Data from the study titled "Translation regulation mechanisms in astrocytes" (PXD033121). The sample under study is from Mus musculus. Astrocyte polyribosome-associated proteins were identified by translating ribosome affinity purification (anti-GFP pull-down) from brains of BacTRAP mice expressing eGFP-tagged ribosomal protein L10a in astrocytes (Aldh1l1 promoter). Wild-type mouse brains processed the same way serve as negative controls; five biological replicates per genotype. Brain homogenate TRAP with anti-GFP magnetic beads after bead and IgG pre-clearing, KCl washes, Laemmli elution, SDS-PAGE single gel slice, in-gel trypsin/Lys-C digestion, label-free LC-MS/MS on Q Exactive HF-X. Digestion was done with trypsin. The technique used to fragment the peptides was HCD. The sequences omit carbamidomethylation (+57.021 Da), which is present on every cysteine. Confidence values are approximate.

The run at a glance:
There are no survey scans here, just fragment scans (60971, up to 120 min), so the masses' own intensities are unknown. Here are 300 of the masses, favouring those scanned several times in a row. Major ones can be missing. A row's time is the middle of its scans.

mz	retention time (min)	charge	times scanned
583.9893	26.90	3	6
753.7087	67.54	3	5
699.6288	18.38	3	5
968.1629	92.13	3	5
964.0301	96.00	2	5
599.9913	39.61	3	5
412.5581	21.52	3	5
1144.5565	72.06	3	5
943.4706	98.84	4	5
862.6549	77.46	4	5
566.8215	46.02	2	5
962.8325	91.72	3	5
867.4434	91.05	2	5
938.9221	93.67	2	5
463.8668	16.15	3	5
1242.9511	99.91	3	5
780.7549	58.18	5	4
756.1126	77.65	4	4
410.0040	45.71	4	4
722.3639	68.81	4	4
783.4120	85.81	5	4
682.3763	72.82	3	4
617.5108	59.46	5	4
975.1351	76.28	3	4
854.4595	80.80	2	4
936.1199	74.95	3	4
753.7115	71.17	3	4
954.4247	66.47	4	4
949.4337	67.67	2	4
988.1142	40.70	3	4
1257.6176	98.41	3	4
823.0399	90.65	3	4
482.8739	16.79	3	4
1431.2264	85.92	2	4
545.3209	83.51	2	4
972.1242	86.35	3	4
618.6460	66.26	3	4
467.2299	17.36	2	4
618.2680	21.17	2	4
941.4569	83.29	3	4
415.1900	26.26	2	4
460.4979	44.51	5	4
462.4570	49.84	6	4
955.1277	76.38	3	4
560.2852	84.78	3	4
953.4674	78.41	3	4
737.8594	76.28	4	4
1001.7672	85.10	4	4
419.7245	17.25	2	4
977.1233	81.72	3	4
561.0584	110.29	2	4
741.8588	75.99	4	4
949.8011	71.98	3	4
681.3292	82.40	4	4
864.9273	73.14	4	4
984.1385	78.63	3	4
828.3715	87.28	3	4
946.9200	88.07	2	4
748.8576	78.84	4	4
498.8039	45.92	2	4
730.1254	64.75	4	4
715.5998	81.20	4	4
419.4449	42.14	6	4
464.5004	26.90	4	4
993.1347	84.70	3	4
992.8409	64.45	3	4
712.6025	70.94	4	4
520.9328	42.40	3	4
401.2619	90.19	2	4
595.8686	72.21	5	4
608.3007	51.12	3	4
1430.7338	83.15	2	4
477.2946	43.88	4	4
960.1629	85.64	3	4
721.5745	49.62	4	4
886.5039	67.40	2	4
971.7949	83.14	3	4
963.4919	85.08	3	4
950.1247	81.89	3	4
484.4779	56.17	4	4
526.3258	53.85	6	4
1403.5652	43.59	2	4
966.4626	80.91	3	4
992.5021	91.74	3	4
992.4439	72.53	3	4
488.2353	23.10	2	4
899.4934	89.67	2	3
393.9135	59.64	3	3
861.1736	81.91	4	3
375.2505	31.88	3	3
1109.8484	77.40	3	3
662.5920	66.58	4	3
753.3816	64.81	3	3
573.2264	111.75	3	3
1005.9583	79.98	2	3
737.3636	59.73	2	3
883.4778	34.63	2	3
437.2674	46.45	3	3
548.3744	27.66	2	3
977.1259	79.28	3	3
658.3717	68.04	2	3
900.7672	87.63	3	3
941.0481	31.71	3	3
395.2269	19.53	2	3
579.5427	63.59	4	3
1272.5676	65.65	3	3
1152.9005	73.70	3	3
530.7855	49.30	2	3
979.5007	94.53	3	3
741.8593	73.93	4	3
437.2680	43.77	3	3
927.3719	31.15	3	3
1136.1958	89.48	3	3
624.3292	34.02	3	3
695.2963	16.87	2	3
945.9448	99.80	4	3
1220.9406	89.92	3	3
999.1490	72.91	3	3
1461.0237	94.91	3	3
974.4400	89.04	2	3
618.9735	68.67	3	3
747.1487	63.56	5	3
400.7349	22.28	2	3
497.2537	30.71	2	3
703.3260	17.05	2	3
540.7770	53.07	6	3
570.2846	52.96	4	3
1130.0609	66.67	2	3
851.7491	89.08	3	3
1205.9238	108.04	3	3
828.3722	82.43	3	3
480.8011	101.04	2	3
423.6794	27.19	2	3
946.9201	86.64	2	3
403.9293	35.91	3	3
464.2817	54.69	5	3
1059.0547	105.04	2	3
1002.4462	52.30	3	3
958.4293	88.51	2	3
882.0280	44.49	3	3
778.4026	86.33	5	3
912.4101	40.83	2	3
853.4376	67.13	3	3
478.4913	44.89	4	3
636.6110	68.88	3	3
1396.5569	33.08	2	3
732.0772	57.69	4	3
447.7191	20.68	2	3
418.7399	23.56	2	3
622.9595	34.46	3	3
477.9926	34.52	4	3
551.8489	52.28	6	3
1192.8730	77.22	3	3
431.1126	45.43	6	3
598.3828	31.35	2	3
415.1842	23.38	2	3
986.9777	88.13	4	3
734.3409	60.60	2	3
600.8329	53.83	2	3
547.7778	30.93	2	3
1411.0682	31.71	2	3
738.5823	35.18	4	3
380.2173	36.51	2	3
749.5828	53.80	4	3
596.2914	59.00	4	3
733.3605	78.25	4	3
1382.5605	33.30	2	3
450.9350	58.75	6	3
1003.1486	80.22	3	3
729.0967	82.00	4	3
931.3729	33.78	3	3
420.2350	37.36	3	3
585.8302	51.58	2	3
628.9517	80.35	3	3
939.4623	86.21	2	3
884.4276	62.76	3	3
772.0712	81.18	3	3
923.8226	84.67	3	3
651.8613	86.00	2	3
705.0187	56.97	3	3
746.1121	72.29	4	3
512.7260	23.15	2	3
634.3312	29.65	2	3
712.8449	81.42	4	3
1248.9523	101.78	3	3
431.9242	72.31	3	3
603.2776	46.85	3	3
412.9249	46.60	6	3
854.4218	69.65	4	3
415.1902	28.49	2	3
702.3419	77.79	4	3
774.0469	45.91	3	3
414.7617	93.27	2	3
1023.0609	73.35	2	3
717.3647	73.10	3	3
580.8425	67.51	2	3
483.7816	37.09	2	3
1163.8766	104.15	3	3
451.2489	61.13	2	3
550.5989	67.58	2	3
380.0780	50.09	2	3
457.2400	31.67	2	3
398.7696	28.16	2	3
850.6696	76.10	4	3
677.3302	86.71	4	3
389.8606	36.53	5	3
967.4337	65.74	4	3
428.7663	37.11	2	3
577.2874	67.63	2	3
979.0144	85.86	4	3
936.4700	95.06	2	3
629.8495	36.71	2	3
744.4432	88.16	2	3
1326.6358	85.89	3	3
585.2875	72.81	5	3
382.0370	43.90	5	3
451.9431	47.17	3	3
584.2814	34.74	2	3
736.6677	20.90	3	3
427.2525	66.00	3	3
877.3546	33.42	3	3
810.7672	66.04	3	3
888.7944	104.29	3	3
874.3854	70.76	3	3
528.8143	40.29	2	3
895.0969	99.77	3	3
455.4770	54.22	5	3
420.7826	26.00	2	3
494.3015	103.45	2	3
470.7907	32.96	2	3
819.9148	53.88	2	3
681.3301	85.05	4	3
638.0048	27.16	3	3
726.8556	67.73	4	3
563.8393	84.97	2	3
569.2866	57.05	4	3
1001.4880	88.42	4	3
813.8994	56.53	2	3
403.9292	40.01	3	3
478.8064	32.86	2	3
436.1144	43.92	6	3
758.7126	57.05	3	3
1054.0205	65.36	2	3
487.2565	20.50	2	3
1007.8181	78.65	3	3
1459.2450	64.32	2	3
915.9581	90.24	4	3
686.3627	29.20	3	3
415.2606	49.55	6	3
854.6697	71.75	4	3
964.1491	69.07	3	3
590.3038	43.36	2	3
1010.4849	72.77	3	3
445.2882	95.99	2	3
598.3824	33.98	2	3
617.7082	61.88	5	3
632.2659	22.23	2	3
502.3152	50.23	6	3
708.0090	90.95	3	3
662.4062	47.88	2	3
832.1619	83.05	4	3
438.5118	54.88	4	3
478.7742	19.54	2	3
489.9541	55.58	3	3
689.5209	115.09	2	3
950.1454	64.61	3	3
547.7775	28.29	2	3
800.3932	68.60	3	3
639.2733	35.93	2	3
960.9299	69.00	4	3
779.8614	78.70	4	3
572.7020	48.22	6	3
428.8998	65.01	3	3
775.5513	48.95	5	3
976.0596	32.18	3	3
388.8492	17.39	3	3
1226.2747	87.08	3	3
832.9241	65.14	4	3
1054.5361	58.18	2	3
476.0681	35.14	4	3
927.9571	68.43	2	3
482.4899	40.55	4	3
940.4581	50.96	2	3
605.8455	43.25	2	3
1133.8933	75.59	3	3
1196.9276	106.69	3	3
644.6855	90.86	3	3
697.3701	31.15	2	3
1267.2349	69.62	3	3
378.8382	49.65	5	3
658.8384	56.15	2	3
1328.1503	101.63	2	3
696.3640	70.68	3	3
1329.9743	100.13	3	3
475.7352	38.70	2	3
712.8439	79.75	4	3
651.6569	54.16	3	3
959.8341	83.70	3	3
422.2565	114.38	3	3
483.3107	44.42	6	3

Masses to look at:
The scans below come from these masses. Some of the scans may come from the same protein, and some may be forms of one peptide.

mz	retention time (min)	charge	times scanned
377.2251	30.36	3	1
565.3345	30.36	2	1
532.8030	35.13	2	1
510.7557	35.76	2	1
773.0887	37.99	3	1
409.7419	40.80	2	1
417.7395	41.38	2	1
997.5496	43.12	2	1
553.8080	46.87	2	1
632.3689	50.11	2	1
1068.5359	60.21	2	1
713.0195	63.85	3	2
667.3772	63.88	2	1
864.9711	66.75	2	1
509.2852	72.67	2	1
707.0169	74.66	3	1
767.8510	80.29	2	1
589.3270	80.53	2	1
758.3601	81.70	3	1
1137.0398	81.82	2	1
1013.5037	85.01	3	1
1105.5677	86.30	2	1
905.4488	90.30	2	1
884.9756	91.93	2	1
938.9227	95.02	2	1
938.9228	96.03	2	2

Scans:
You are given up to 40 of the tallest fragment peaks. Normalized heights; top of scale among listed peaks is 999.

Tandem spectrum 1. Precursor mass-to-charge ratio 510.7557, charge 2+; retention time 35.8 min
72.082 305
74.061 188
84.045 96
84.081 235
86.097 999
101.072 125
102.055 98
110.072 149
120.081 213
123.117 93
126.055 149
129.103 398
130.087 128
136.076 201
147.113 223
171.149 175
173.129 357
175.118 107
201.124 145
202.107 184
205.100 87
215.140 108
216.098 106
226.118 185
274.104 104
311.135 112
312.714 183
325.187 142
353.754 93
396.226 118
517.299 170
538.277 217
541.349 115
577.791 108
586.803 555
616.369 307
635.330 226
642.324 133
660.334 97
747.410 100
Suggested sequence: GDTMVAGLEK (confidence 0.90)
From: Progranulin (Grn, P28798)
Fragment annotation:
147.113: y1
517.299: y5
616.369: y6
747.410: y7
274.104: b3
129.103: y1-H2O
130.087: y1-NH3
72.082: imm(V)
74.061: imm(T)
84.045: imm(E-H2O)
84.081: imm(K-NH3)
86.097: imm(L/I)
102.055: imm(E)

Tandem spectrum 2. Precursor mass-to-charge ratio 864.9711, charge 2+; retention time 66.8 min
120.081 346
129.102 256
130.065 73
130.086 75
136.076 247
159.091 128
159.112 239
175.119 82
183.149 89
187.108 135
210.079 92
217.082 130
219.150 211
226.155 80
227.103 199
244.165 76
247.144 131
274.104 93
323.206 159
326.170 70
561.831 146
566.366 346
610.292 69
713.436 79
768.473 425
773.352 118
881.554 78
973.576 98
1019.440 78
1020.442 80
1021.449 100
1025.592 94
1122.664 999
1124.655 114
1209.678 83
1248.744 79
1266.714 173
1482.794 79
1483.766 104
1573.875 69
Suggested sequence: FVSEGSPGSLPVLAAAAR (confidence 0.99)
From: Methionine--tRNA ligase, cytoplasmic (Mars1, Q68FL6)
Fragment annotation:
175.119: y1
768.473: y8
881.554: y9
1025.592: y11
1122.664: y12
561.831: y12++
1209.678: y13
1266.714: y14
1482.794: y16
247.144: b2
1483.766: b16
219.150: a2
159.112: VS-CO internal
187.108: VS internal
217.082: SE internal
274.104: SEG internal
120.081: imm(F)

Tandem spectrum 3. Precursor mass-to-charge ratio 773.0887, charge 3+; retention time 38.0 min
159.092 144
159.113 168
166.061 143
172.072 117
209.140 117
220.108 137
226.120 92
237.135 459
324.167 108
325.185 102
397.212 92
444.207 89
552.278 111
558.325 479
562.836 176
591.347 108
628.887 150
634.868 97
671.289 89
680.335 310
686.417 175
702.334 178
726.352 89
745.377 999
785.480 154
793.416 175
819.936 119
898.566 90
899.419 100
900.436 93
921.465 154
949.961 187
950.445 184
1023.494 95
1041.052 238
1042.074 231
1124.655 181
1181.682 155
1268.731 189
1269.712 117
Suggested sequence: VHSEVQLQQSGPELVKPGASVK (confidence 0.99)
From: Ig heavy chain V region 108A (Igh-VJ558, P01758)
Fragment annotation:
558.325: y6
686.417: y7
785.480: y8
898.566: y9
1124.655: y11
562.836: y11++
1181.682: y12
591.347: y12++
1268.731: y13
634.868: y13++
1041.052: y20++
237.135: b2
324.167: b3
552.278: b5
680.335: b6
793.416: b7
397.212: b7++
921.465: b8
209.140: a2
226.120: PGA internal
444.207: SEVQ internal

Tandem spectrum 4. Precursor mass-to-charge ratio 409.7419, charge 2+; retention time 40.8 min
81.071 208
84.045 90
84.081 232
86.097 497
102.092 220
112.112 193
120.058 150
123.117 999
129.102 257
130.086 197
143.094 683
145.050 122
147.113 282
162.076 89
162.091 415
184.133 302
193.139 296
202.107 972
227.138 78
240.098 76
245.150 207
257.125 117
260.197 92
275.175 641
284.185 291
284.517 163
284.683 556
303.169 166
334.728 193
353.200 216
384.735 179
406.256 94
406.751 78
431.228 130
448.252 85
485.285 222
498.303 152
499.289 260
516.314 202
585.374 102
Suggested sequence: [Delta:H(2)C(2)]-LYGAQIK (confidence 0.85); alternatively anything else (confidence 0.15)
From: CBY1-interacting BAR domain-containing protein 2 (Cibar2, Q3V2J0)
Fragment annotation:
147.113: y1
260.197: y2
516.314: y5
303.169: b2
431.228: b4
129.102: y1-H2O
130.086: y1-NH3
499.289: y5-NH3
112.112: a1
275.175: a2
257.125: GAQ internal
84.045: imm(Q-NH3)
84.081: imm(K-NH3)
86.097: imm(L/I)

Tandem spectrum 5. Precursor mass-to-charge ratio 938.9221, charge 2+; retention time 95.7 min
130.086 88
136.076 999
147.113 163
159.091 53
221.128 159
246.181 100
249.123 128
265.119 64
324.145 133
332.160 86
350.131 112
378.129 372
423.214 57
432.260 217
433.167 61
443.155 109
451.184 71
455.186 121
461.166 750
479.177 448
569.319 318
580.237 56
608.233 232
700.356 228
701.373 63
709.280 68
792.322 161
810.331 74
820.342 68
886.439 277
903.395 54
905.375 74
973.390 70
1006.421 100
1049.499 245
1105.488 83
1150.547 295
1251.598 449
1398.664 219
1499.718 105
Suggested sequence: no confident match

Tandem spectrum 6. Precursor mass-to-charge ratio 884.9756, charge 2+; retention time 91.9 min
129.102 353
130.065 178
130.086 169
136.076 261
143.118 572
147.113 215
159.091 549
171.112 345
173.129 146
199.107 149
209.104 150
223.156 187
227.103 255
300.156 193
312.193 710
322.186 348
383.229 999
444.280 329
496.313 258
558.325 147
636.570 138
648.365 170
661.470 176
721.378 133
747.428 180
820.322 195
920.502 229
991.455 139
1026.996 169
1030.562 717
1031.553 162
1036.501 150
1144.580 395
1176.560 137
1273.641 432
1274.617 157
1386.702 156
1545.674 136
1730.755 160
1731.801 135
Suggested sequence: [Formyl]-AIVAIENPADVSVISSR (confidence 0.40); alternatively anything else (confidence 0.60)
From: Small ribosomal subunit protein uS2 (Rpsa, P14206), if the peptide is right
Fragment annotation:
648.365: y6
747.428: y7
1030.562: y10
1144.580: y11
1273.641: y12
1386.702: y13
312.193: b3
383.229: b4
496.313: b5
721.378: b7-H2O

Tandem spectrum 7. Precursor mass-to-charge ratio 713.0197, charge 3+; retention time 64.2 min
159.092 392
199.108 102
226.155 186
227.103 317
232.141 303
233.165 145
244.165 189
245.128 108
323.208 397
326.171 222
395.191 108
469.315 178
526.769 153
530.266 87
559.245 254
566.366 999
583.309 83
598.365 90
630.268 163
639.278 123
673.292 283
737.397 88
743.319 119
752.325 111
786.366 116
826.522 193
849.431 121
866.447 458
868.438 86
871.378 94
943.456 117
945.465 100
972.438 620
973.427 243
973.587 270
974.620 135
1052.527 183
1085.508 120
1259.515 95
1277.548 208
Suggested sequence: QRPGQGLEWIGEINPN[Deamidated]DGR (confidence 0.80); alternatively anything else (confidence 0.20)
From: Ig heavy chain V region TEPC 1017 (P03980), if the peptide is right
Fragment annotation:
232.141: y2
559.245: y5
673.292: y6
786.366: y7
972.438: y9
1085.508: y10
737.397: b7
866.447: b8
1052.527: b9
526.769: b9++
583.309: b10++
849.431: b8-NH3
159.092: imm(W)

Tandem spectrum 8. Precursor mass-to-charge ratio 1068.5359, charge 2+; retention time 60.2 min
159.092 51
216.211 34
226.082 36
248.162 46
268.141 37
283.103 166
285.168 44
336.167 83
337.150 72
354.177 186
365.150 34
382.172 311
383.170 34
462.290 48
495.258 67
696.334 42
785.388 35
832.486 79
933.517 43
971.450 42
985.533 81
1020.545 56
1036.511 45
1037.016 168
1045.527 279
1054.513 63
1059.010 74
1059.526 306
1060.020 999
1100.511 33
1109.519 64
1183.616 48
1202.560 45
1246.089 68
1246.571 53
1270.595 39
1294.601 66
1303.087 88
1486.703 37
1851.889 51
Suggested sequence: QRPGQGLEWIGEINPNDGR (confidence 0.60); alternatively anything else (confidence 0.40)
From: Ig heavy chain V region TEPC 1017 (P03980), if the peptide is right
Fragment annotation:
785.388: y7
971.450: y9
1851.889: y17
285.168: b2
268.141: b2-NH3
1059.526: parent-H2O++
1060.020: parent-NH3++
159.092: imm(W)

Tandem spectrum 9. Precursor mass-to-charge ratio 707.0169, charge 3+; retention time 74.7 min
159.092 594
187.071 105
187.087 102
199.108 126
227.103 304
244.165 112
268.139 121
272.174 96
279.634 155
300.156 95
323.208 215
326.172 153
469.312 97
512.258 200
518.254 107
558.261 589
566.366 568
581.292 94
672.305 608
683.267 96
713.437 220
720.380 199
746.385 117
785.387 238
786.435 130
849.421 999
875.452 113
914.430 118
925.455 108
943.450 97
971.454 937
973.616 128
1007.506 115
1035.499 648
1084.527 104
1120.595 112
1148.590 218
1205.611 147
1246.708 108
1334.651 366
Suggested sequence: [Gln->pyro-Glu]-QRPGQGLEWIGEINPNDGR (confidence 0.99)
From: Ig heavy chain V region TEPC 1017 (P03980)
Fragment annotation:
558.261: y5
279.634: y5++
672.305: y6
785.387: y7
914.430: y8
971.454: y9
1084.527: y10
268.139: b2
720.380: b7
849.421: b8
1035.499: b9
518.254: b9++
1148.590: b10
1205.611: b11
1334.651: b12
1007.506: a9
1120.595: a10
187.071: GE internal
300.156: GLE internal
159.092: imm(W)

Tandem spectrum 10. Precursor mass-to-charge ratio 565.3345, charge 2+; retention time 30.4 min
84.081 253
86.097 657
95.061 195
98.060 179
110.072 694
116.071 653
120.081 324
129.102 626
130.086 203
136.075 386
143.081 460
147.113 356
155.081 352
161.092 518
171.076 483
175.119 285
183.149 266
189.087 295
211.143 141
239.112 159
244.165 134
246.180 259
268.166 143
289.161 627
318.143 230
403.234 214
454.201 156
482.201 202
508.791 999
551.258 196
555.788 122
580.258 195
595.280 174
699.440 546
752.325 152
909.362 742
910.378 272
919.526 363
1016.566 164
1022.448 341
Suggested sequence: LPGYPVKEVK (confidence 0.99)
From: Progranulin (Grn, P28798)
Fragment annotation:
147.113: y1
246.180: y2
699.440: y6
919.526: y8
1016.566: y9
508.791: y9++
211.143: b2
268.166: b3
129.102: y1-H2O
130.086: y1-NH3
183.149: a2
318.143: PGY internal
84.081: imm(K-NH3)
86.097: imm(L/I)
136.075: imm(Y)

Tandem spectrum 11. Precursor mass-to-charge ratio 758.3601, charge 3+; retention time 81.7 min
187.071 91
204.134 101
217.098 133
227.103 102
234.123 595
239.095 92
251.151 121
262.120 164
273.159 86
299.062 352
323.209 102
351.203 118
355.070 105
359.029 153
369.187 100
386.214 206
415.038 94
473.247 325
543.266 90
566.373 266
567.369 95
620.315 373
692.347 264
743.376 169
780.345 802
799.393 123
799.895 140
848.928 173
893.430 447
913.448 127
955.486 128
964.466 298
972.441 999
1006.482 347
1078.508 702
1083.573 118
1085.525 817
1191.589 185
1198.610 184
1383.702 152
Suggested sequence: NFGEEVDDGNLKELFSQFGK (confidence 0.90)
From: Polyadenylate-binding protein (Pabpc4, Q6PHQ9)
Fragment annotation:
204.134: y2
351.203: y3
955.486: y8
1083.573: y9
799.393: y14++
848.928: y15++
913.448: y16++
1006.482: y18++
262.120: b2
234.123: a2
799.895: y14++ iso1

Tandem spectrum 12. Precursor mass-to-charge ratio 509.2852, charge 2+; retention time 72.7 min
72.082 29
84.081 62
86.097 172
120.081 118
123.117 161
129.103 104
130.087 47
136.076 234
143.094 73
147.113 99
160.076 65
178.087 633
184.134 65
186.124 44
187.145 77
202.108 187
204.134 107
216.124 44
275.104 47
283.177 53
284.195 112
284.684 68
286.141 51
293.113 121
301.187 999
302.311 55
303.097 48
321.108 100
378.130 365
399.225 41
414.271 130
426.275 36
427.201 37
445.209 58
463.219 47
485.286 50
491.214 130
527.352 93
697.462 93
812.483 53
Suggested sequence: [Acetyl]-YDGIILPGK (confidence 0.90)
From: Large ribosomal subunit protein uL5 (Rpl11, Q9CXW4)
Fragment annotation:
147.113: y1
204.134: y2
301.187: y3
414.271: y4
527.352: y5
697.462: y7
812.483: y8
321.108: b2
378.130: b3
491.214: b4
129.103: y1-H2O
130.087: y1-NH3
186.124: y2-H2O
283.177: y3-H2O
303.097: b2-H2O
178.087: a1
293.113: a2
463.219: a4
284.195: GII internal
286.141: DGI internal
399.225: DGII internal
84.081: imm(K-NH3)
86.097: imm(L/I)
136.076: imm(Y)

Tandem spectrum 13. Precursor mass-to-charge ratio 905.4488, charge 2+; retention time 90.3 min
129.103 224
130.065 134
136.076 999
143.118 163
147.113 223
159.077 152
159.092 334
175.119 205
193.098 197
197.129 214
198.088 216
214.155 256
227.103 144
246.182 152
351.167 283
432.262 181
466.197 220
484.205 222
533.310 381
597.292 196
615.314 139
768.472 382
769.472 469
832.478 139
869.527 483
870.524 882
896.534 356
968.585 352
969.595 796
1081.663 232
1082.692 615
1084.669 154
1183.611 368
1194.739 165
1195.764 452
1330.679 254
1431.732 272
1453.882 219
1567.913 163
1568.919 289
Suggested sequence: ASGYTFTSYWITWVK (confidence 0.99)
From: Immunoglobulin heavy variable 1-55 (Ighv1-55, A0A075B5W6)
Fragment annotation:
147.113: y1
246.182: y2
432.262: y3
533.310: y4
832.478: y6
1183.611: y9
1330.679: y10
1431.732: y11
159.077: b2
129.103: y1-H2O
198.088: b3-H2O
136.076: imm(Y)
159.092: imm(W)

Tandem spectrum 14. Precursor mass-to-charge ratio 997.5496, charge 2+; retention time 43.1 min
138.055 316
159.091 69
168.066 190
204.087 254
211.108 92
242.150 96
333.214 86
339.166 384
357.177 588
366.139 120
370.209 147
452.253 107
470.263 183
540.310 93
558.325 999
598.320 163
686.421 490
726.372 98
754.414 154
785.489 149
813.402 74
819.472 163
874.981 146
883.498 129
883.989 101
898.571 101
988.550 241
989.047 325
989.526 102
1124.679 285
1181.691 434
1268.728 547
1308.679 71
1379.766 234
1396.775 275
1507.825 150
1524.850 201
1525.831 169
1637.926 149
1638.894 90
Compared with scan 3, the neutral mass is about 323.16 Da lighter. Shared peaks include that scan's y6, y7, y8, y9, y11, y12 and y13. Shifted by that mass: scan 3's b6 to 357.177 (b3 here), b7 to 470.263 (b4 here), b8 to 598.320 (b5 here).
Suggested sequence: EVQLQQSGPELVKPGASVK (confidence 0.99)
From: Ig heavy chain V region 108A (Igh-VJ558, P01758) (or a close relative)
Fragment annotation:
333.214: y3
558.325: y6
686.421: y7
785.489: y8
898.571: y9
1124.679: y11
1181.691: y12
1268.728: y13
1396.775: y14
1524.850: y15
1637.926: y16
819.472: y16++
883.498: y17++
357.177: b3
470.263: b4
598.320: b5
726.372: b6
813.402: b7
1308.679: b12
540.310: y6-H2O
1379.766: y14-NH3
1507.825: y15-NH3
754.414: y15-NH3++
874.981: y17-NH3++
211.108: b2-H2O
339.166: b3-H2O
452.253: b4-H2O
988.550: parent-H2O++
989.047: parent-NH3++
242.150: QL internal
370.209: QLQ internal

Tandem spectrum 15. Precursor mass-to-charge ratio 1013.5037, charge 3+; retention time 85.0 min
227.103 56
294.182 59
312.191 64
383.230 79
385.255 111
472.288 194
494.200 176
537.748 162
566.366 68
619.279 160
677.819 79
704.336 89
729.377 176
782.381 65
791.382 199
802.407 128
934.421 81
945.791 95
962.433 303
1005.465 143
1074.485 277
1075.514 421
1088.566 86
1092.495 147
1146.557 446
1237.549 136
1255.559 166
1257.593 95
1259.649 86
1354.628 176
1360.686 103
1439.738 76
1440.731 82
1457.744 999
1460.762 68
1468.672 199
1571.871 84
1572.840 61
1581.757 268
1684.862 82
Suggested sequence: [Acetyl]-ADHQPLTEASYVNLPTIALCNTDSPLR (confidence 0.50); alternatively anything else (confidence 0.50)
From: Small ribosomal subunit protein uS2 (Rpsa, P14206), if the peptide is right
Fragment annotation:
385.255: y3
472.288: y4
802.407: y7
962.433: y8
1075.514: y9
1146.557: y10
1259.649: y11
1360.686: y12
1457.744: y13
729.377: y13++
1684.862: y15
494.200: b4
704.336: b6
934.421: b8
1005.465: b9
1092.495: b10
1255.559: b11
1354.628: b12
677.819: b12++
1468.672: b13
1581.757: b14
791.382: b14++
1439.738: y13-H2O
1074.485: b10-H2O
537.748: b10-H2O++
1237.549: b11-H2O
619.279: b11-H2O++
782.381: b14-H2O++
294.182: PLT-H2O internal
312.191: PLT internal
383.230: PTIA internal
1440.731: y13-H2O iso1

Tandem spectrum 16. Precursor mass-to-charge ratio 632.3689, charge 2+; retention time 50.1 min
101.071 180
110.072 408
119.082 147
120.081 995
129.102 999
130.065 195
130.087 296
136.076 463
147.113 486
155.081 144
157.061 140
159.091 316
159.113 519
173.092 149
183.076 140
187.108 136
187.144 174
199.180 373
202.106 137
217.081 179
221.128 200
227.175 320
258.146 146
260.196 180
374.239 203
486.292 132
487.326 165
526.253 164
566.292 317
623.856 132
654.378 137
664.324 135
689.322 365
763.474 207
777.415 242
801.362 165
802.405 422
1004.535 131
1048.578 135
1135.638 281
Suggested sequence: KSDGIYIINLK (confidence 0.99)
From: Small ribosomal subunit protein uS2 (Rpsa, P14206)
Fragment annotation:
147.113: y1
260.196: y2
374.239: y3
487.326: y4
763.474: y6
1135.638: y10
664.324: b6
777.415: b7
1004.535: b9
129.102: y1-H2O
130.087: y1-NH3
623.856: parent-NH3++
136.076: imm(Y)

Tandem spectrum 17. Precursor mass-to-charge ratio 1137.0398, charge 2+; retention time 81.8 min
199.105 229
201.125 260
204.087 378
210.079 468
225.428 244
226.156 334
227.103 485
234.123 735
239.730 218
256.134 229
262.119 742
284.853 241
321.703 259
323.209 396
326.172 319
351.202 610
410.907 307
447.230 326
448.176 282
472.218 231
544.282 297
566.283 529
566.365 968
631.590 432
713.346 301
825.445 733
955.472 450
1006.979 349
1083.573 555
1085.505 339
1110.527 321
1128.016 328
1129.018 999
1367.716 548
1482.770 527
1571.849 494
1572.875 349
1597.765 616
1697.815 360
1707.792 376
Same neutral mass as scan 11, at another charge and at about the same time. Shared peaks include that scan's b2, y3, y8 and y9.
Suggested sequence: NFGEEVDDGNLKELFSQFGK (confidence 0.90)
From: Polyadenylate-binding protein (Pabpc4, Q6PHQ9)
Fragment annotation:
351.202: y3
566.283: y5
713.346: y6
955.472: y8
1083.573: y9
1367.716: y12
1482.770: y13
1597.765: y14
262.119: b2
448.176: b4
1707.792: b15
234.123: a2
1128.016: parent-H2O++

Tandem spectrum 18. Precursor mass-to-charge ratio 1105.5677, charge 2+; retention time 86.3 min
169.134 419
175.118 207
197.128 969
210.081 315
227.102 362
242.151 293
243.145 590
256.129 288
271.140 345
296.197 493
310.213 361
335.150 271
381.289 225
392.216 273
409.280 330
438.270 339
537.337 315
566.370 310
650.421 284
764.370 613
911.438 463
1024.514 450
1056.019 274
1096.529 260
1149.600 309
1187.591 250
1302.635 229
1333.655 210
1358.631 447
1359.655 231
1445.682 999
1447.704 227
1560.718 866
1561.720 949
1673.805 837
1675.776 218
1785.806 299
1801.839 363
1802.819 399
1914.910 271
Suggested sequence: VPVLQLDSGNYLFSASAICR (confidence 0.99)
From: Methionine--tRNA ligase, cytoplasmic (Mars1, Q68FL6)
Fragment annotation:
175.118: y1
335.150: y2
764.370: y7
911.438: y8
1024.514: y9
1187.591: y10
1358.631: y12
1445.682: y13
1560.718: y14
1673.805: y15
1801.839: y16
1914.910: y17
1056.019: y19++
197.128: b2
296.197: b3
409.280: b4
537.337: b5
650.421: b6
169.134: a2
242.151: LQ internal
310.213: PVL internal
438.270: PVLQ internal
1561.720: y14 iso1

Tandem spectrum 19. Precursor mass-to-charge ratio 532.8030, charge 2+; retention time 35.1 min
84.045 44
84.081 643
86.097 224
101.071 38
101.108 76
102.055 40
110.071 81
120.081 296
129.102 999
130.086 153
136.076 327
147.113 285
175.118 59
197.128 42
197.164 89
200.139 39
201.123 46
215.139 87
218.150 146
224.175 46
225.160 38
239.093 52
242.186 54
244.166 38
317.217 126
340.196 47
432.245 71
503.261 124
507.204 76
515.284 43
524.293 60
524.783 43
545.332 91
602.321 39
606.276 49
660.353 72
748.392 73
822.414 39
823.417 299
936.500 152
Suggested sequence: KLYDIDVAK (confidence 0.99)
From: Large ribosomal subunit protein uL23 (Rpl23a, P62751)
Fragment annotation:
147.113: y1
218.150: y2
317.217: y3
432.245: y4
545.332: y5
660.353: y6
823.417: y7
936.500: y8
242.186: b2
748.392: b6
129.102: y1-H2O
130.086: y1-NH3
200.139: y2-H2O
201.123: y2-NH3
224.175: b2-H2O
225.160: b2-NH3
101.108: a1
524.293: parent-NH3++
507.204: YDID internal
84.081: imm(K-NH3)
86.097: imm(L/I)
136.076: imm(Y)

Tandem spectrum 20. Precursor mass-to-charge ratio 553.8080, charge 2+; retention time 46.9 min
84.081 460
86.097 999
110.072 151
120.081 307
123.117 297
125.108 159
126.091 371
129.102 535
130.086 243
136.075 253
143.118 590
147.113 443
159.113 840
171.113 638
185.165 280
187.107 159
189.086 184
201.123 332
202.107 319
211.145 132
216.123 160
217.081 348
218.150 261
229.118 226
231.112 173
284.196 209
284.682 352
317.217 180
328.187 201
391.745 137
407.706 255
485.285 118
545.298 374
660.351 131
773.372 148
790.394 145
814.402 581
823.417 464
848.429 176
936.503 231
Relative to scan 19, the neutral mass is about 42.01 Da heavier. Shared peaks include that scan's y1, y2, y3, y6, y7 and y8. Shifted by that mass: scan 19's b2 to 284.196, b6 to 790.394.
Suggested sequence: [Acetyl]-KLYDIDVAK (confidence 0.90)
From: Large ribosomal subunit protein uL23 (Rpl23a, P62751)
Fragment annotation:
147.113: y1
218.150: y2
317.217: y3
660.351: y6
823.417: y7
936.503: y8
171.113: b1
284.196: b2
790.394: b6
129.102: y1-H2O
130.086: y1-NH3
201.123: y2-NH3
773.372: b6-NH3
143.118: a1
545.298: parent-NH3++
229.118: DI internal
328.187: IDV internal
84.081: imm(K-NH3)
86.097: imm(L/I)
136.075: imm(Y)

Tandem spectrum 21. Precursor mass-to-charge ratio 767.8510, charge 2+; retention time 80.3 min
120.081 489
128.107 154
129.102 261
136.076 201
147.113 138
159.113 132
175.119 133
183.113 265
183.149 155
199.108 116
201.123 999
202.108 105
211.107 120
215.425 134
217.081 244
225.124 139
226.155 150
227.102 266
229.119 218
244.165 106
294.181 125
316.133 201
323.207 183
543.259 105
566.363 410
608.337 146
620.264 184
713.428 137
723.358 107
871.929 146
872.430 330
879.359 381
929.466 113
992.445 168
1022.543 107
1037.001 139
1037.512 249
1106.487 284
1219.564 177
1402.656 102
Suggested sequence: [Acetyl]-LCLNICVGESGDR (confidence 0.85); alternatively anything else (confidence 0.15)
From: Large ribosomal subunit protein uL5 (Rpl11, Q9CXW4)
Fragment annotation:
175.119: y1
620.264: y6
879.359: y8
992.445: y9
1106.487: y10
1219.564: y11
316.133: b2
543.259: b4
128.107: a1

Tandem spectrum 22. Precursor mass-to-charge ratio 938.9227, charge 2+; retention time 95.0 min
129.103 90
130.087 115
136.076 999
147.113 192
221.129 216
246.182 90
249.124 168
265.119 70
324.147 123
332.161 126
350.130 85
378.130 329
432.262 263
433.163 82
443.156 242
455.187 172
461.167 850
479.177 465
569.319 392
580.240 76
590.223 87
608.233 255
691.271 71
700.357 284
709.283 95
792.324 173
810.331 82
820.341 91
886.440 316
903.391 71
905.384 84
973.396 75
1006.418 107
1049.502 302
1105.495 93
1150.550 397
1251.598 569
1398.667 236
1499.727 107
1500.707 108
Suggested sequence: unidentified

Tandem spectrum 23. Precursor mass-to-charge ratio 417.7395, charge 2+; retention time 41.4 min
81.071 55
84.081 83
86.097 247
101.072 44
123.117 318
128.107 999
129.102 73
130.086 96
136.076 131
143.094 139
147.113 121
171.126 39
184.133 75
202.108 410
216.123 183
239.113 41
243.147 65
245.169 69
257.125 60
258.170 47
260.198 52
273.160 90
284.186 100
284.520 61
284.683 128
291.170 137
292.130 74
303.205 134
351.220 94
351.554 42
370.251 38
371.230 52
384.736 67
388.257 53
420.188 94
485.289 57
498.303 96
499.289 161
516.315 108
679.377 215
Relative to scan 4, the neutral mass is about 16.00 Da heavier. Shared peaks include that scan's y1, y2 and y5.
Suggested sequence: [Acetyl]-LYGAQIK (confidence 0.85); alternatively anything else (confidence 0.15)
From: CBY1-interacting BAR domain-containing protein 2 (Cibar2, Q3V2J0)
Fragment annotation:
147.113: y1
260.198: y2
388.257: y3
516.315: y5
679.377: y6
129.102: y1-H2O
130.086: y1-NH3
371.230: y3-NH3
499.289: y5-NH3
128.107: a1
291.170: a2
257.125: GAQ internal
292.130: YGA internal
420.188: YGAQ internal
84.081: imm(K-NH3)
86.097: imm(L/I)
101.072: imm(Q)
136.076: imm(Y)

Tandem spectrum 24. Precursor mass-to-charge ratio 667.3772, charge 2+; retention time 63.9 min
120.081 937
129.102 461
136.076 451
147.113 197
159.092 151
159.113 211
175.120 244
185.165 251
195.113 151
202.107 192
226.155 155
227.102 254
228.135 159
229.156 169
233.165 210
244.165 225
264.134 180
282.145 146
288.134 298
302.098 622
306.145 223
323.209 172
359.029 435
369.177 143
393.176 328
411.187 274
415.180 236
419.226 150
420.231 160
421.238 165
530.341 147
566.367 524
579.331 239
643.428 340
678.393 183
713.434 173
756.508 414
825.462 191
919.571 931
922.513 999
Suggested sequence: [Acetyl]-SDGIYIINLKR (confidence 0.85); alternatively anything else (confidence 0.15)
From: Small ribosomal subunit protein uS2 (Rpsa, P14206)
Fragment annotation:
175.120: y1
530.341: y4
643.428: y5
756.508: y6
919.571: y7
302.098: b3
415.180: b4
136.076: imm(Y)

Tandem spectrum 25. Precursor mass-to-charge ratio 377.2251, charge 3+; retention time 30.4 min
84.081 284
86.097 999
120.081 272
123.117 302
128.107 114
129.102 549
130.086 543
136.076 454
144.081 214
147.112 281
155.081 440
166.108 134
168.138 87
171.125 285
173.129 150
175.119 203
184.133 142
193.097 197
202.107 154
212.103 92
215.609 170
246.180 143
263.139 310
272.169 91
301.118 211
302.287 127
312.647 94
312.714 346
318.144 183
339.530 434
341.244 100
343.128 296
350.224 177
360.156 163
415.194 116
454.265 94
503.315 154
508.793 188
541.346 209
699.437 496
The same neutral mass as scan 10, at another charge and at about the same time. Shared peaks include that scan's y1, y2, y6 and y9++.
Suggested sequence: LPGYPVKEVK (confidence 0.99)
From: Progranulin (Grn, P28798)
Fragment annotation:
147.112: y1
246.180: y2
503.315: y4
699.437: y6
350.224: y6++
508.793: y9++
339.530: y9+++
129.102: y1-H2O
130.086: y1-NH3
318.144: PGY internal
415.194: PGYP internal
454.265: PVKE internal
84.081: imm(K-NH3)
86.097: imm(L/I)
136.076: imm(Y)

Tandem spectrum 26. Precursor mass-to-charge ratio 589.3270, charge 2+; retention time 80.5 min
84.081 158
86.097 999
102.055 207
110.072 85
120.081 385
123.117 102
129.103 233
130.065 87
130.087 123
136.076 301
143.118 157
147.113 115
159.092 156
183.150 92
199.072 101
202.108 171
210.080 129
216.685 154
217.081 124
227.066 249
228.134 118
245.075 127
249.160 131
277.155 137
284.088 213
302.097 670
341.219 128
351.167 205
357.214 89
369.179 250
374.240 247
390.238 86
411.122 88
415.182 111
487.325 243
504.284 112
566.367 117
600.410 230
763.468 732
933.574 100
Compared with scan 24, this peptide measures about 156.10 Da lighter. The peaks in common include that scan's b3 and b4. Shifted by that mass: scan 24's y4 to 374.240 (y3 here), y5 to 487.325 (y4 here), y6 to 600.410 (y5 here), y7 to 763.468 (y6 here).
Suggested sequence: [Acetyl]-SDGIYIINLK (confidence 0.85); alternatively anything else (confidence 0.15)
From: Small ribosomal subunit protein uS2 (Rpsa, P14206)
Fragment annotation:
147.113: y1
374.240: y3
487.325: y4
600.410: y5
763.468: y6
933.574: y8
245.075: b2
302.097: b3
415.182: b4
129.103: y1-H2O
130.087: y1-NH3
357.214: y3-NH3
227.066: b2-H2O
284.088: b3-H2O
102.055: a1
217.081: a2
228.134: IN internal
249.160: IY-CO internal
277.155: IY internal
341.219: IIN internal
390.238: IYI internal
504.284: YIIN internal
84.081: imm(K-NH3)
86.097: imm(L/I)
136.076: imm(Y)

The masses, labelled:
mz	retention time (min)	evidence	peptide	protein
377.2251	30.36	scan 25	LPGYPVKEVK	Grn
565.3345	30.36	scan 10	LPGYPVKEVK	Grn
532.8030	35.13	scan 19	KLYDIDVAK	Rpl23a
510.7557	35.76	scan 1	GDTMVAGLEK	Grn
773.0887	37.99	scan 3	VHSEVQLQQSGPELVKPGASVK	Igh-VJ558
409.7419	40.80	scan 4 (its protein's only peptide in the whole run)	[Delta:H(2)C(2)]-LYGAQIK	Cibar2 (rests on one peptide)
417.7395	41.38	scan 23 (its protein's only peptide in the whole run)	[Acetyl]-LYGAQIK	Cibar2 (rests on one peptide)
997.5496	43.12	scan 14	EVQLQQSGPELVKPGASVK	Igh-VJ558 (or a close relative)
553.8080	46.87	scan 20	[Acetyl]-KLYDIDVAK	Rpl23a
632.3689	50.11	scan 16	KSDGIYIINLK	Rpsa
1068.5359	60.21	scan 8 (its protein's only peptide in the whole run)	QRPGQGLEWIGEINPNDGR (uncertain)	Ig heavy chain V region TEPC 1017 (P03980), if the peptide is right (rests on one peptide)
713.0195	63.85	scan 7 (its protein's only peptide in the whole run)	QRPGQGLEWIGEINPN[Deamidated]DGR (uncertain)	Ig heavy chain V region TEPC 1017 (P03980), if the peptide is right (rests on one peptide)
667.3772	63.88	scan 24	[Acetyl]-SDGIYIINLKR	Rpsa
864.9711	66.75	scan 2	FVSEGSPGSLPVLAAAAR	Mars1
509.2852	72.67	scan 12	[Acetyl]-YDGIILPGK	Rpl11
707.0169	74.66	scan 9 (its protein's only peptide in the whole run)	[Gln->pyro-Glu]-QRPGQGLEWIGEINPNDGR	Ig heavy chain V region TEPC 1017 (P03980) (rests on one peptide)
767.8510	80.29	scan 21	[Acetyl]-LCLNICVGESGDR	Rpl11
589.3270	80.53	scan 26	[Acetyl]-SDGIYIINLK	Rpsa
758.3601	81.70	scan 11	NFGEEVDDGNLKELFSQFGK	Pabpc4
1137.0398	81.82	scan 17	NFGEEVDDGNLKELFSQFGK	Pabpc4
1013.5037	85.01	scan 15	[Acetyl]-ADHQPLTEASYVNLPTIALCNTDSPLR (uncertain)	Rpsa, if the peptide is right
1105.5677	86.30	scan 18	VPVLQLDSGNYLFSASAICR	Mars1
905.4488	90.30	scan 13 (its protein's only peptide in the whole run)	ASGYTFTSYWITWVK	Ighv1-55 (rests on one peptide)
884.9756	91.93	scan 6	[Formyl]-AIVAIENPADVSVISSR (only a guess)	Rpsa, if the peptide is right
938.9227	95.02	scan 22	unknown	-
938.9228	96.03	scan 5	unknown	-

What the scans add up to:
- Scans 1, 10 and 25: 2 peptides of Progranulin (Grn, P28798). These scans cover residues 272-281 and 417-426 of its 589 residues.
- Scans 2 and 18: 2 peptides of Methionine--tRNA ligase, cytoplasmic (Mars1, Q68FL6). These scans cover residues 4-21 and 48-67 of its 902 residues.
- Scans 3 and 14: 2 peptides of Ig heavy chain V region 108A (Igh-VJ558, P01758). These scans cover residues 17-38 of its 117 residues. 1 of the peptides could also come from a close relative.
- Scans 12 and 21: 2 peptides of Large ribosomal subunit protein uL5 (Rpl11, Q9CXW4). These scans cover residues 20-32 and 170-178 of its 178 residues.
- Scans 16, 24 and 26: 3 peptides of Small ribosomal subunit protein uS2 (Rpsa, P14206). These scans cover residues 42-53 of its 295 residues. Scans 6 and 15 may belong here too.